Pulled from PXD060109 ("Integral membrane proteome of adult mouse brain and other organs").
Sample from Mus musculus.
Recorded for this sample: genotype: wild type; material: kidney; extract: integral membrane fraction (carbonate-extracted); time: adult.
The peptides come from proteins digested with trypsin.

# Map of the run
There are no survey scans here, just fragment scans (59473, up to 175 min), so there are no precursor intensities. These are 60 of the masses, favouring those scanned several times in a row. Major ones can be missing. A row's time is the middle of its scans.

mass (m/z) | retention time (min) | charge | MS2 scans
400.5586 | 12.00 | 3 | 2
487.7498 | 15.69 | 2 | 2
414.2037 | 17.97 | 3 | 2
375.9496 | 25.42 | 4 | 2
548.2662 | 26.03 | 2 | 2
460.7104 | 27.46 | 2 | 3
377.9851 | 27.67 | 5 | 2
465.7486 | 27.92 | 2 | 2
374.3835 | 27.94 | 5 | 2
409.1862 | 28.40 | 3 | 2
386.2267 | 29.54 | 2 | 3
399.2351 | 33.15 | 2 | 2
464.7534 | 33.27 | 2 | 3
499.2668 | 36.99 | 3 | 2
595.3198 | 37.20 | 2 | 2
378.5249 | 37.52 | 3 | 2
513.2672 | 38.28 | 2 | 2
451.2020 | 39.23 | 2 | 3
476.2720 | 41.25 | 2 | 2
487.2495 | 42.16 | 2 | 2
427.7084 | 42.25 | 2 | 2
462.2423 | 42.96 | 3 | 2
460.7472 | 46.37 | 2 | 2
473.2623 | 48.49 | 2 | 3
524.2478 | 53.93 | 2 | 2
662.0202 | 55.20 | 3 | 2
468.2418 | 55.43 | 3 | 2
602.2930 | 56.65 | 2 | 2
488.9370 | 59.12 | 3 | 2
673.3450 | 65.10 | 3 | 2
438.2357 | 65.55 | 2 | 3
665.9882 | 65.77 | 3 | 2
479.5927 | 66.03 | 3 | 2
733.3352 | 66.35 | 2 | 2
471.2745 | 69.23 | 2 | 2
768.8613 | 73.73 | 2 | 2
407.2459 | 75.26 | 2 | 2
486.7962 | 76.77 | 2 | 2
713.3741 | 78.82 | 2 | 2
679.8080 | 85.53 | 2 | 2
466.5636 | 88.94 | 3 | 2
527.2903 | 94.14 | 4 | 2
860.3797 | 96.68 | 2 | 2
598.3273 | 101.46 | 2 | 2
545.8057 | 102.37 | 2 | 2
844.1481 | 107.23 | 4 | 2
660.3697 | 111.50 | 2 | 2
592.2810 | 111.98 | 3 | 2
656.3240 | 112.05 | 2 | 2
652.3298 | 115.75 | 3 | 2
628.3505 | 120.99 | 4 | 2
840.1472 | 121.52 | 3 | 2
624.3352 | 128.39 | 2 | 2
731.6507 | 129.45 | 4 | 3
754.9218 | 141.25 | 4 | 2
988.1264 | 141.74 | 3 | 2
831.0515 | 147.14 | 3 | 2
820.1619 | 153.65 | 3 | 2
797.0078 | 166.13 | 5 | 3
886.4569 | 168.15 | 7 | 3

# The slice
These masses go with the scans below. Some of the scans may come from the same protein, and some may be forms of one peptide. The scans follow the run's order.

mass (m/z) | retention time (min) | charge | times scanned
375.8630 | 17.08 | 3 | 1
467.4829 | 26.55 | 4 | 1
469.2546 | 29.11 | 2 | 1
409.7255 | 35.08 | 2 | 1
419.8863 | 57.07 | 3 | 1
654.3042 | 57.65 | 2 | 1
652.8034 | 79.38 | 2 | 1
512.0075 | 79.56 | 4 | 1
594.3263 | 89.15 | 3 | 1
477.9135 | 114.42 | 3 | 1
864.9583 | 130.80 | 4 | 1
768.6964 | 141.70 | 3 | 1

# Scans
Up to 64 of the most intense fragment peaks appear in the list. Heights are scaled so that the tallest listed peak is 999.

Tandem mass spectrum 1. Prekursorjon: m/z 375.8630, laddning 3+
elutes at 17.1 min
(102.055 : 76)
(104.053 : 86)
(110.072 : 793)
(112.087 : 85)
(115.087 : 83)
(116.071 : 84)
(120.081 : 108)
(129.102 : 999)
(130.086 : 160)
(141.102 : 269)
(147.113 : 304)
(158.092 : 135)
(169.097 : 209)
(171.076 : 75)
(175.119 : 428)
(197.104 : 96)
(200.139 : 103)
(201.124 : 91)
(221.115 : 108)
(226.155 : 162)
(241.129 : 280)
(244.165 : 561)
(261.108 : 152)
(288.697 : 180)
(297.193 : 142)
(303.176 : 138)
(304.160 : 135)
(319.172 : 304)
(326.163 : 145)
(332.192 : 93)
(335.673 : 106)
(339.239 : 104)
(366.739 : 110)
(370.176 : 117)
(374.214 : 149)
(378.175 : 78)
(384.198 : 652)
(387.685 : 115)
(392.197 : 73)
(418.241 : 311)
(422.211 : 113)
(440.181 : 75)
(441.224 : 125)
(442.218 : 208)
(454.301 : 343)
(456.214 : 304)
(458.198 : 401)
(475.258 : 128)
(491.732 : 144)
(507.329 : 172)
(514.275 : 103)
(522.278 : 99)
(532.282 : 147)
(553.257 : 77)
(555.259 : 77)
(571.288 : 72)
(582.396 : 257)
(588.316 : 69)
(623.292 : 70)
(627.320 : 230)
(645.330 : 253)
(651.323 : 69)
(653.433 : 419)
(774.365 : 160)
Candidates:
1) GRP(ox)GPP(ox)GTAGAR (confidence 75%)
Protein: Collagen alpha-1(I) chain (Col1a1, P11087), if the peptide is right
Labelled peaks: 112.09: immonium R-NH3, 158.09: y_1-NH3, 175.12: y_1, 197.10: b_2-NH3, 241.13: b_5 2+, 303.18: y_3, 326.16: b_7 2+, 374.21: y_4, 384.20: b_4, 475.26: y_5, 514.28: y_6-H2O, 532.28: y_6, 627.32: y_7-H2O, 645.33: y_7, 651.32: b_7

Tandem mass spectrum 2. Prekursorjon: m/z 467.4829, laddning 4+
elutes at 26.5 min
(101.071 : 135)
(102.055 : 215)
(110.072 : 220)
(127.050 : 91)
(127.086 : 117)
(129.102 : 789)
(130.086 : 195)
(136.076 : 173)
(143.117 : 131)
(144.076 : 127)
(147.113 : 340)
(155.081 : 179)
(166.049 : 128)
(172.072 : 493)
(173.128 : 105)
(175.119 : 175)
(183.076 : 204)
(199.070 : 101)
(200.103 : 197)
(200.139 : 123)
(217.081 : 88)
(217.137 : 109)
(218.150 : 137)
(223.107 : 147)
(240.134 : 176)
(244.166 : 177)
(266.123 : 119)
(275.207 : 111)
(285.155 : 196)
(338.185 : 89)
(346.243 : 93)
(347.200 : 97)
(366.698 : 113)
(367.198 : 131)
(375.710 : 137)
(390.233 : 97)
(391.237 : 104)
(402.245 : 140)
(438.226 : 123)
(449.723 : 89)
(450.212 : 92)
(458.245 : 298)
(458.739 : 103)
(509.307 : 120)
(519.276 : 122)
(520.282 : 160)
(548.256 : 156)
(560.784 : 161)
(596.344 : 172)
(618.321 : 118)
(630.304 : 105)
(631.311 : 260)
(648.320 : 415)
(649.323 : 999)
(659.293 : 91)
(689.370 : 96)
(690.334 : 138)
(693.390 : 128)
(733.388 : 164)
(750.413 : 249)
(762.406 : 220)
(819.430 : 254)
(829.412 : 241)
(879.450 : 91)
Candidates:
1) AQGPQHQPGSEGPSYAKK (confidence 99%)
Protein: Mitochondrial import inner membrane translocase subunit TIM50 (Timm50, Q9D880)
Labelled peaks: 101.07: immonium Q, 102.06: immonium E, 110.07: immonium H, 129.10: y_1-H2O, 130.09: y_1-NH3, 136.08: immonium Y, 147.11: y_1, 183.08: b_2-NH3, 200.10: b_2, 275.21: y_2, 346.24: y_3, 347.20: y_6 2+, 367.20: y_7-NH3 2+, 375.71: y_7 2+, 449.72: y_17 4+, 509.31: y_4, 560.78: y_11 2+, 596.34: y_5, 693.39: y_6, 733.39: y_7-NH3, 750.41: y_7, 879.45: y_8
Further peaks fit a co-eluting peptide: NGIEETAAK [z=2] - 172.07: b_2, 218.15: y_2, 285.16: b_3, 390.23: y_4, 519.28: y_5, 648.32: y_6

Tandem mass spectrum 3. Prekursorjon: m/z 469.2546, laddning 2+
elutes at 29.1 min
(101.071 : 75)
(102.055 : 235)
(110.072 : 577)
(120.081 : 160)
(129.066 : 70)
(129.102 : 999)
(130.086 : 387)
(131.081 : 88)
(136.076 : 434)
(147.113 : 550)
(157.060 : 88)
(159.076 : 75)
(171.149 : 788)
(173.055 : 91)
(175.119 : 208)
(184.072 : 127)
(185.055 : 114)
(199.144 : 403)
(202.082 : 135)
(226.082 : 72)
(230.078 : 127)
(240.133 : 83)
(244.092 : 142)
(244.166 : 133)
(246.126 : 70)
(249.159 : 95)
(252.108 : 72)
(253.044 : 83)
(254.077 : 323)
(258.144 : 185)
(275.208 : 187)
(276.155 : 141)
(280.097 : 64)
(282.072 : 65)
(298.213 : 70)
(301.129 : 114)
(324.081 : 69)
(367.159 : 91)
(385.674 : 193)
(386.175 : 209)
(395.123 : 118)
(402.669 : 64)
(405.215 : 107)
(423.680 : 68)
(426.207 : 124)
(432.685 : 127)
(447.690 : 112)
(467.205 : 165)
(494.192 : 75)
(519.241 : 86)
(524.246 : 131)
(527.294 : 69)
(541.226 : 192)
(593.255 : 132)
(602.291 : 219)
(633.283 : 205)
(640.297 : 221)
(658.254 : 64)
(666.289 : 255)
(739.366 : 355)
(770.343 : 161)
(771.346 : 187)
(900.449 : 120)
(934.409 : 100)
Candidates:
1) VVVVDC(triox)KK (confidence 90%)
Protein: Mitochondrial import inner membrane translocase subunit TIM50 (Timm50, Q9D880)
Labelled peaks: 129.10: y_1-H2O, 130.09: y_1-NH3, 147.11: y_1, 171.15: a_2, 199.14: b_2, 275.21: y_2, 298.21: b_3, 395.12: internal-DC(triox)K, 494.19: internal-VDC(triox)K, 541.23: y_4, 640.30: y_5, 739.37: y_6

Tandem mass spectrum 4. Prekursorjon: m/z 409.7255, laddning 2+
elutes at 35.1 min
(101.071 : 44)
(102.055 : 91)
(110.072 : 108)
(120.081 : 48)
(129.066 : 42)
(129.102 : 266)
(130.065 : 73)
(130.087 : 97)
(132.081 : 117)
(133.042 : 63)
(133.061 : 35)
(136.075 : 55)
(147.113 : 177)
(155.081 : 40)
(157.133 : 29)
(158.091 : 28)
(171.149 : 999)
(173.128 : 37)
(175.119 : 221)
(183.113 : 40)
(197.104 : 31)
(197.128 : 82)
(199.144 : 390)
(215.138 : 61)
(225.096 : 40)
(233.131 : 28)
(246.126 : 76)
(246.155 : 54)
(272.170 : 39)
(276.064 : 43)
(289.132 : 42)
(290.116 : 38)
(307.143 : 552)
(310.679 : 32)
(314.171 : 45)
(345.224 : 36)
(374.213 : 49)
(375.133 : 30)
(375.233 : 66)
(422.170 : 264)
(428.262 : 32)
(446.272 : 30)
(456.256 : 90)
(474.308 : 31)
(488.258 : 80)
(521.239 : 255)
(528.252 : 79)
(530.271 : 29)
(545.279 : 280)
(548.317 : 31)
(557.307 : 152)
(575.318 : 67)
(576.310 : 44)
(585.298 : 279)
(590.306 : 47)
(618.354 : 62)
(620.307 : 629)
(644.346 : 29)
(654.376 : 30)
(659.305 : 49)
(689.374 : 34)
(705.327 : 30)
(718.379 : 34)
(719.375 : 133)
Against scan 3, this peptide measures about 119.06 Da lighter. Recurring here: scan 3's b_2 and y_1. Moved by the same mass: that scan's y_4 to 422.17 (y_3 here), y_5 to 521.24 (y_4 here), y_6 to 620.31 (y_5 here).
Candidates:
1) VVVVDC(cam)K (confidence 99%)
Protein: Mitochondrial import inner membrane translocase subunit TIM50 (Timm50, Q9D880)
Labelled peaks: 129.10: y_1-H2O, 130.09: y_1-NH3, 133.04: immonium C(cam), 147.11: y_1, 171.15: a_2, 199.14: b_2, 276.06: internal-DC(cam), 289.13: y_2-H2O, 290.12: y_2-NH3, 307.14: y_2, 314.17: internal-VVD, 375.13: internal-VDC(cam), 422.17: y_3, 521.24: y_4, 620.31: y_5, 719.38: y_6
Further peaks fit a co-eluting peptide: GRLEEVGNQAR [z=3] - 175.12: y_1, 246.16: y_2, 374.21: y_3, 456.26: b_4, 488.26: y_4, 545.28: y_5, 585.30: b_5, 644.35: y_6

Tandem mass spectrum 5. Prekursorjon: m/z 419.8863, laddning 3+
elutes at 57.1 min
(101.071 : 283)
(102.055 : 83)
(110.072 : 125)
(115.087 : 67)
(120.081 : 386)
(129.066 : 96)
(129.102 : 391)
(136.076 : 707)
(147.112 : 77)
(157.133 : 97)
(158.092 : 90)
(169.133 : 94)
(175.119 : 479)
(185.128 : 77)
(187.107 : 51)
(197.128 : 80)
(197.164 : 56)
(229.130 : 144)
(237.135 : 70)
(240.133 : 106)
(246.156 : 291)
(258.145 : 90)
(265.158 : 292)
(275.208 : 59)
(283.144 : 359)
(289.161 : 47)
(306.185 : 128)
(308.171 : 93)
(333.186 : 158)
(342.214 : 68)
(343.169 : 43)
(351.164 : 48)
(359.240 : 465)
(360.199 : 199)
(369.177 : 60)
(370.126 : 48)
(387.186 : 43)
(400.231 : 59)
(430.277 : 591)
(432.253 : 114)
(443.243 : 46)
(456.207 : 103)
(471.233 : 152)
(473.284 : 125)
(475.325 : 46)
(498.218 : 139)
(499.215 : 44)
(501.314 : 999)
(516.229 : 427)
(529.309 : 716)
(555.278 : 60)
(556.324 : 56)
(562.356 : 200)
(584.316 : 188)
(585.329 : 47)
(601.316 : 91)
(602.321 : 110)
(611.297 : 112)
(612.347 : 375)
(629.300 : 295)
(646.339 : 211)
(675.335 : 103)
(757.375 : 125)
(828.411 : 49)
Candidates:
1) TPEQVTEIANR (confidence 90%)
Protein: Mitochondrial import inner membrane translocase subunit TIM50 (Timm50, Q9D880)
Labelled peaks: 101.07: immonium Q, 102.06: immonium E, 158.09: y_1-NH3, 175.12: y_1, 289.16: y_2, 343.17: y_3-NH3, 360.20: y_3, 456.21: b_4, 473.28: y_4, 555.28: b_5, 584.32: y_5-H2O, 602.32: y_5
Further peaks fit a co-eluting peptide: KEEELQAALAR [z=3] - 246.16: y_2, 258.15: b_2, 359.24: y_3, 387.19: b_3, 430.28: y_4, 501.31: y_5, 516.23: b_4, 757.38: b_6, 828.41: b_7

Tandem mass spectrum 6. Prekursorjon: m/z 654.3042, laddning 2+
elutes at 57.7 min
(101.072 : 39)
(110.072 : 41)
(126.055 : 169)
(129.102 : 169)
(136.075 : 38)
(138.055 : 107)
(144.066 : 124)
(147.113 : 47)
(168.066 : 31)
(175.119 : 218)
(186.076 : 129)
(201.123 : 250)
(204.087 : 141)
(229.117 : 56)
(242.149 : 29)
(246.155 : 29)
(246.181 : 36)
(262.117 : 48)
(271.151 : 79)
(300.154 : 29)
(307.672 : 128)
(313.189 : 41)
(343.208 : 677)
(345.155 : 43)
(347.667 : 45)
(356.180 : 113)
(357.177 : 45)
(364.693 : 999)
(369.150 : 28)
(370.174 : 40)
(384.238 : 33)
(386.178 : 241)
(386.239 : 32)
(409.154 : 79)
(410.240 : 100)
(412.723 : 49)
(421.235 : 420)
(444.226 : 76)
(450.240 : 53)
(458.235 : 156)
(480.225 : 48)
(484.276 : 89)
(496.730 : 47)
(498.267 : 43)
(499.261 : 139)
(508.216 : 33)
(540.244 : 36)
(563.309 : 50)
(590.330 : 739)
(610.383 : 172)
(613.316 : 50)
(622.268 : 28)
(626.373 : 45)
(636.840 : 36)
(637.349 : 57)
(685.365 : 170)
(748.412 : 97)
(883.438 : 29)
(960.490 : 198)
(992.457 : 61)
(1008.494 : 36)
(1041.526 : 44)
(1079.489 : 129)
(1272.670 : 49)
Candidates:
1) DISC(triox)LNRDPAR (confidence 90%)
Protein: Mitochondrial import inner membrane translocase subunit TIM50 (Timm50, Q9D880)
Labelled peaks: 175.12: y_1, 201.12: a_2, 229.12: b_2, 246.16: y_2, 271.15: internal-NR, 307.67: y_5 2+, 343.21: y_3, 356.18: y_6-NH3 2+, 364.69: y_6 2+, 386.18: internal-NRD, 412.72: y_7-NH3 2+, 421.24: y_7 2+, 458.24: y_4, 496.73: y_8 2+, 499.26: internal-LNRD, 540.24: y_9 2+, 992.46: y_8, 1079.49: y_9

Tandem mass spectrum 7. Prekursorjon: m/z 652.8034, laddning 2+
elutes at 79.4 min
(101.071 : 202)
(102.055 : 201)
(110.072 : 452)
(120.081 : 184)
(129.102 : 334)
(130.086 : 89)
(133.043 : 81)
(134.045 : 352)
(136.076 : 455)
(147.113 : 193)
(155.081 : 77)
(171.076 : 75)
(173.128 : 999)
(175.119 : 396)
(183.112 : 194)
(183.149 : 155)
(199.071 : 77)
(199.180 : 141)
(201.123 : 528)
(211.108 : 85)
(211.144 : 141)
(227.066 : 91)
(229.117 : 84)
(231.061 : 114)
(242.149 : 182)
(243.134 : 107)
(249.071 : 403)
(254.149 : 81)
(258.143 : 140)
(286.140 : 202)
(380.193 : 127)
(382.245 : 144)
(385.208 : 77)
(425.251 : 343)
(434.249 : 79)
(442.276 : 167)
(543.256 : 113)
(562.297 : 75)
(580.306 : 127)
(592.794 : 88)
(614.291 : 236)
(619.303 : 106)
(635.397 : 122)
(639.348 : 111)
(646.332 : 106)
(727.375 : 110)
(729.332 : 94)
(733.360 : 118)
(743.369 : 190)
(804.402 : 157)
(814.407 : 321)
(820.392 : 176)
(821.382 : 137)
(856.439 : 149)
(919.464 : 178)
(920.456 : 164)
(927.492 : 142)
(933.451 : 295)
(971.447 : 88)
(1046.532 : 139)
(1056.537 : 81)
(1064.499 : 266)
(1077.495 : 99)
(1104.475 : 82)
Candidates:
1) TVLEHYALEDD (confidence 99%)
Protein: Mitochondrial import inner membrane translocase subunit TIM50 (Timm50, Q9D880)
Labelled peaks: 102.06: immonium E, 110.07: immonium H, 134.05: y_1, 136.08: immonium Y, 173.13: a_2, 183.11: b_2-H2O, 201.12: b_2, 231.06: y_2-H2O, 249.07: y_2, 380.19: internal-LEH, 543.26: internal-LEHY, 562.30: b_5-H2O, 580.31: b_5, 743.37: b_6, 814.41: b_7, 927.49: b_8, 1056.54: b_9, 1104.48: y_9

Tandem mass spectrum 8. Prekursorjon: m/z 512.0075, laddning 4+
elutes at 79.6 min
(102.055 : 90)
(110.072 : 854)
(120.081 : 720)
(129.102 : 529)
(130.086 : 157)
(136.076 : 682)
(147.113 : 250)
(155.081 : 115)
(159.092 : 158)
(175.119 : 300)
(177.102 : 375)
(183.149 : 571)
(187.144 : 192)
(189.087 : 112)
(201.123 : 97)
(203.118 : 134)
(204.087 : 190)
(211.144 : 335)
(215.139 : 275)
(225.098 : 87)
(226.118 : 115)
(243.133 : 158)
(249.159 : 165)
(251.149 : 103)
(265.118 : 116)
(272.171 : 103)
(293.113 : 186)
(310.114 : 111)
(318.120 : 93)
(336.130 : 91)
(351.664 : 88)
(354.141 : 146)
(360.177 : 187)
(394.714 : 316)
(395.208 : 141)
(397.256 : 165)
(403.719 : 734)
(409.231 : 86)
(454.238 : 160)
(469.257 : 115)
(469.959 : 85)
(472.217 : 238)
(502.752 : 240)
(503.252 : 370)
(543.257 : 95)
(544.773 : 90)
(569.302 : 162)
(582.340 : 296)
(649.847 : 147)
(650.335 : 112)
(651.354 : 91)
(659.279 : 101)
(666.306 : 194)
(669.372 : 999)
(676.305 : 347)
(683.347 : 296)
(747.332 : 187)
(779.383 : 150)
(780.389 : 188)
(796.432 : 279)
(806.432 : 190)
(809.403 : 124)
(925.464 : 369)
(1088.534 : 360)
Candidates:
1) GFNKNDAPLYEINGDHLK (confidence 99%)
Protein: Glypican-4 (Gpc4, P51655)
Labelled peaks: 102.06: immonium E, 110.07: immonium H, 120.08: immonium F, 129.10: y_1-H2O, 130.09: y_1-NH3, 136.08: immonium Y, 147.11: y_1, 177.10: a_2, 310.11: internal-GDH, 397.26: y_3, 454.24: y_8-H2O 2+, 472.22: internal-NKND, 503.25: internal-PLYE, 544.77: y_9 2+, 569.30: y_5, 649.85: y_11 2+, 659.28: b_6-NH3, 676.31: b_6, 683.35: y_6, 796.43: y_7, 1088.53: y_9

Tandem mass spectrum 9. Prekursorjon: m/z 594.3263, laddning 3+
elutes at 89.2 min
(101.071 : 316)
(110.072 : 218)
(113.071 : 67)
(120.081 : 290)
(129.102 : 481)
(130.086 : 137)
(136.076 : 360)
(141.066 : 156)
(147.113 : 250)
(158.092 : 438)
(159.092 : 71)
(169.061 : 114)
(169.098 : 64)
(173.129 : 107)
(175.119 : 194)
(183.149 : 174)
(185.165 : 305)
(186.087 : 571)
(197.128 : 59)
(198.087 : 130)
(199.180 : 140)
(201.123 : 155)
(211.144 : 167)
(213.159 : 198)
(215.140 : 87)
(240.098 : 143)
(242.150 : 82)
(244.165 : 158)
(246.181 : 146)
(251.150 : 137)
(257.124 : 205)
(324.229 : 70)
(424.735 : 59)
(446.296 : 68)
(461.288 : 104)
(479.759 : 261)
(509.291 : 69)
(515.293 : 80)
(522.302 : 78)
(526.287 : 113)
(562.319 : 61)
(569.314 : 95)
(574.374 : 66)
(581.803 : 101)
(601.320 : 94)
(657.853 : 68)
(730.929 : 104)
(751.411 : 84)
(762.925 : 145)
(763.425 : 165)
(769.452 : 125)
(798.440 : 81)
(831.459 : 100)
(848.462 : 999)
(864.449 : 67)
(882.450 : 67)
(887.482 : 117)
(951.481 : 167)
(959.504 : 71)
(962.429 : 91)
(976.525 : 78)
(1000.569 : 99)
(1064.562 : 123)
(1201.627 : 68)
Candidates:
1) NAAPILHLSGM(ox)DVTVVK (confidence 99%)
Protein: Acylglycerol kinase, mitochondrial (Agk, Q9ESW4)
Labelled peaks: 110.07: immonium H, 129.10: y_1-H2O, 130.09: y_1-NH3, 147.11: y_1, 158.09: a_2, 169.06: b_2-NH3, 173.13: y_3 2+, 186.09: b_2, 215.14: y_4-NH3 2+, 240.10: b_3-NH3, 246.18: y_2, 257.12: b_3, 324.23: internal-PIL, 446.30: y_4, 461.29: internal-PILH, 569.31: y_11-CH4SO 2+, 574.37: internal-PILHL, 601.32: y_11 2+, 657.85: y_12 2+, 730.93: y_14-CH4SO 2+, 762.93: y_14 2+, 763.43: y_14 2+ iso1, 798.44: y_15 2+, 864.45: y_8, 887.48: y_9-CH4SO, 951.48: y_9, 1000.57: y_10-CH4SO, 1064.56: y_10, 1201.63: y_11
Further peaks fit a co-eluting peptide: VLQPGTALFSR [z=2] - 175.12: y_1, 213.16: b_2, 522.30: y_4, 751.41: y_7, 848.46: y_8, 976.53: y_9

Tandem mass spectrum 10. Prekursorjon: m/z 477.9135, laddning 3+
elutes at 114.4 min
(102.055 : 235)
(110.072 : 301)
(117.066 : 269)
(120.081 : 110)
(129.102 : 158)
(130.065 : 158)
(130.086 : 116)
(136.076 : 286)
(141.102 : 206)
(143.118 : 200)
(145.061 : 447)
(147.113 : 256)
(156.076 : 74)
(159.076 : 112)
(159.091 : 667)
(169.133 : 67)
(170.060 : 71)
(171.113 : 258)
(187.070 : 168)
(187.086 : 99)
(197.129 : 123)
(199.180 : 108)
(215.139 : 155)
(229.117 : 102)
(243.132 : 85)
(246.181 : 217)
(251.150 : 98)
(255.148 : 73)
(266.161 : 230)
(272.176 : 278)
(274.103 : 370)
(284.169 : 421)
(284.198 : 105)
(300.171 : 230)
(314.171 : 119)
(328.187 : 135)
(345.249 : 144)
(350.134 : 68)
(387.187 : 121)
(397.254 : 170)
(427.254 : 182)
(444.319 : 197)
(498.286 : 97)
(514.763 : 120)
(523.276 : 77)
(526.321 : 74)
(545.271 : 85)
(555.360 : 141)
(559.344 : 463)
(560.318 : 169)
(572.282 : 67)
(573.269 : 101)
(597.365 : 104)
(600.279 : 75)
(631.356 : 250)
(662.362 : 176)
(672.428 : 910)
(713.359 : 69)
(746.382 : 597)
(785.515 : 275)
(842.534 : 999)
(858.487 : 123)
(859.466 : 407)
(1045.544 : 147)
Candidates:
1) SGELWLDAYLHK (confidence 99%)
Protein: Acyl-CoA 6-desaturase (Fads2, Q9Z0R9)
Labelled peaks: 102.06: immonium E, 110.07: immonium H, 117.07: a_2, 129.10: y_1-H2O, 130.09: y_1-NH3, 136.08: immonium Y, 145.06: b_2, 147.11: y_1, 159.09: immonium W, 266.16: y_2-H2O, 274.10: b_3, 284.17: y_2, 350.13: internal-DAY, 387.19: b_4, 397.25: y_3, 514.76: y_8-NH3 2+, 523.28: y_8 2+, 545.27: a_5, 560.32: y_4, 573.27: b_5, 631.36: y_5, 746.38: y_6, 859.47: y_7, 1045.54: y_8
Further peaks fit a co-eluting peptide: LGILDVVVK [z=2] - 171.11: b_2, 246.18: y_2, 284.20: b_3, 345.25: y_3, 444.32: y_4, 559.34: y_5, 672.43: y_6, 785.52: y_7, 842.53: y_8

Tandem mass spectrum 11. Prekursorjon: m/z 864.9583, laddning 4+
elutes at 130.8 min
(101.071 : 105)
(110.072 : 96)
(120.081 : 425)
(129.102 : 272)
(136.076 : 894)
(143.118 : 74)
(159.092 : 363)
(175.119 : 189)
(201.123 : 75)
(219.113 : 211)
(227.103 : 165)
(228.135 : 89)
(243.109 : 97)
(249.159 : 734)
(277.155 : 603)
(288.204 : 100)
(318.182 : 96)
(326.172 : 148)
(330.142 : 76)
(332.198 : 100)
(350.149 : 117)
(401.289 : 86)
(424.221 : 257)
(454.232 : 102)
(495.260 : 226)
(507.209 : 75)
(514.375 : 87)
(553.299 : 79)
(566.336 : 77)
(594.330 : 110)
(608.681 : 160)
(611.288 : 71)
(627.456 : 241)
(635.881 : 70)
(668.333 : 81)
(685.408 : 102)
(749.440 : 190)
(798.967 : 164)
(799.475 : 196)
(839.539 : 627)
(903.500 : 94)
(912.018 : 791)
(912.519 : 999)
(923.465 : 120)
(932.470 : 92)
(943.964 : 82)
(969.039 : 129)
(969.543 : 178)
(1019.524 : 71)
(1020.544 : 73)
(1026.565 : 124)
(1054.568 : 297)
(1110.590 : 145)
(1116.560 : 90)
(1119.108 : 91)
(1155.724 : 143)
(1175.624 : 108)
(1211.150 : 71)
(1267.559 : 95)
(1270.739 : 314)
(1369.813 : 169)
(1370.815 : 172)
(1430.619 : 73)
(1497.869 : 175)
Candidates:
1) YLFAVTGNGLANQGNNPEVQVDTSKPDILILR (confidence 99%)
Protein: Glypican-4 (Gpc4, P51655)
Labelled peaks: 101.07: immonium Q, 120.08: immonium F, 136.08: immonium Y, 175.12: y_1, 201.12: internal-VT, 219.11: internal-FA, 227.10: internal-PE, 228.14: internal-VQ, 243.11: internal-NQ, 249.16: a_2, 277.16: b_2, 288.20: y_2, 318.18: internal-FAV, 326.17: internal-PEV, 330.14: internal-TGNG, 332.20: internal-LFA, 401.29: y_3, 424.22: b_3, 454.23: internal-PEVQ, 495.26: b_4, 514.38: y_4, 553.30: internal-PEVQV, 566.34: a_5, 594.33: b_5, 627.46: y_5, 635.88: y_11 2+, 685.41: y_12 2+, 749.44: y_13 2+, 798.97: y_14 2+, 799.48: y_14 2+ iso1, 839.54: y_7, 903.50: y_16-NH3 2+, 912.02: y_16 2+, 912.52: y_16 2+ iso1, 923.47: b_9, 969.04: y_17 2+, 969.54: y_17 2+ iso1, 1019.52: b_10-NH3, 1054.57: y_19 2+, 1155.72: y_10, 1175.62: y_21 2+, 1211.15: y_22 2+, 1270.74: y_11, 1369.81: y_12, 1370.82: y_12 iso1, 1497.87: y_13

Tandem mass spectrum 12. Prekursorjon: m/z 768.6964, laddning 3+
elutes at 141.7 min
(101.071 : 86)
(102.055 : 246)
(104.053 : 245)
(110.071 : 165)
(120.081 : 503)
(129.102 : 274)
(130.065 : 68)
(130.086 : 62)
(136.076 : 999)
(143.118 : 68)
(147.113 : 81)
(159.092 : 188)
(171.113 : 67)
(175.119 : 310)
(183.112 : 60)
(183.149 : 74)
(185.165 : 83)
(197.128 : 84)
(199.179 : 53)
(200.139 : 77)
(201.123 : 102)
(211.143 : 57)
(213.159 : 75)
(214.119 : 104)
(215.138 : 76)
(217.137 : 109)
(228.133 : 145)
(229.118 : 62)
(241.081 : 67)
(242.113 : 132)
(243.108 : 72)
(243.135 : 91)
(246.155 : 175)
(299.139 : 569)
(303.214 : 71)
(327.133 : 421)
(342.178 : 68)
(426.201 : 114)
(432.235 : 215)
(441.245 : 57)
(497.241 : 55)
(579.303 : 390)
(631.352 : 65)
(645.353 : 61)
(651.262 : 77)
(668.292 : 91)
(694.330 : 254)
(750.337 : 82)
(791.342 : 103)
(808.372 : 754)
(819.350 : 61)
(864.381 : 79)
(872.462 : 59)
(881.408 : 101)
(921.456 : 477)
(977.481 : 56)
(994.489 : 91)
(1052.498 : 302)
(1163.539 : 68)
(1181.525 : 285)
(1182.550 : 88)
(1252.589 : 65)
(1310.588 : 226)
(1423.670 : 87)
Candidates:
1) YYVAGNVNLEEMLNDFWAR (confidence 99%)
Protein: Glypican-4 (Gpc4, P51655)
Labelled peaks: 102.06: immonium E, 104.05: immonium M, 120.08: immonium F, 136.08: immonium Y, 143.12: internal-VA-CO, 159.09: immonium W, 171.11: internal-VA, 175.12: y_1, 200.14: internal-NL-CO, 214.12: internal-NV, 215.14: internal-LE-CO, 228.13: internal-NL, 243.11: internal-AGN, 243.14: internal-LE, 246.16: y_2, 299.14: a_2, 327.13: b_2, 342.18: internal-VAGN, 426.20: b_3, 432.24: y_3, 441.25: internal-NVNL, 497.24: b_4, 579.30: y_4, 694.33: y_5, 750.34: b_7-NH3, 791.34: y_6-NH3, 808.37: y_6, 864.38: b_8-NH3, 881.41: b_8, 921.46: y_7, 977.48: b_9-NH3, 994.49: b_9, 1052.50: y_8, 1163.54: y_9-H2O, 1181.53: y_9, 1252.59: b_11, 1310.59: y_10, 1423.67: y_11

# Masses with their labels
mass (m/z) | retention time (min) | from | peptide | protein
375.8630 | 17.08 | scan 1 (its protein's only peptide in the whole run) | GRP(ox)GPP(ox)GTAGAR (uncertain) | Col1a1, if the peptide is right (rests on one peptide)
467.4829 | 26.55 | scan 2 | AQGPQHQPGSEGPSYAKK | Timm50
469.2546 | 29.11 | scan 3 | VVVVDC(triox)KK | Timm50
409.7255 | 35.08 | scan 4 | VVVVDC(cam)K | Timm50
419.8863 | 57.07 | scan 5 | TPEQVTEIANR | Timm50
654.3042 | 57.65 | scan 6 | DISC(triox)LNRDPAR | Timm50
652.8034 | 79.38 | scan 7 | TVLEHYALEDD | Timm50
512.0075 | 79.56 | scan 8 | GFNKNDAPLYEINGDHLK | Gpc4
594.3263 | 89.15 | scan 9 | NAAPILHLSGM(ox)DVTVVK | Agk
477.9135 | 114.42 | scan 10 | SGELWLDAYLHK | Fads2
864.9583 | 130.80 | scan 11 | YLFAVTGNGLANQGNNPEVQVDTSKPDILILR | Gpc4
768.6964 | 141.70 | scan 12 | YYVAGNVNLEEMLNDFWAR | Gpc4

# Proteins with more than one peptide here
- Scans 2, 3, 4, 5, 6 and 7: 6 peptides of Mitochondrial import inner membrane translocase subunit TIM50 (Timm50, Q9D880). These scans cover residues 33-43, 48-65, 233-251 and 296-306 of its 353 residues.
- Scans 8, 11 and 12: 3 peptides of Glypican-4 (Gpc4, P51655). These scans cover residues 41-58, 149-167 and 432-463 of its 557 residues.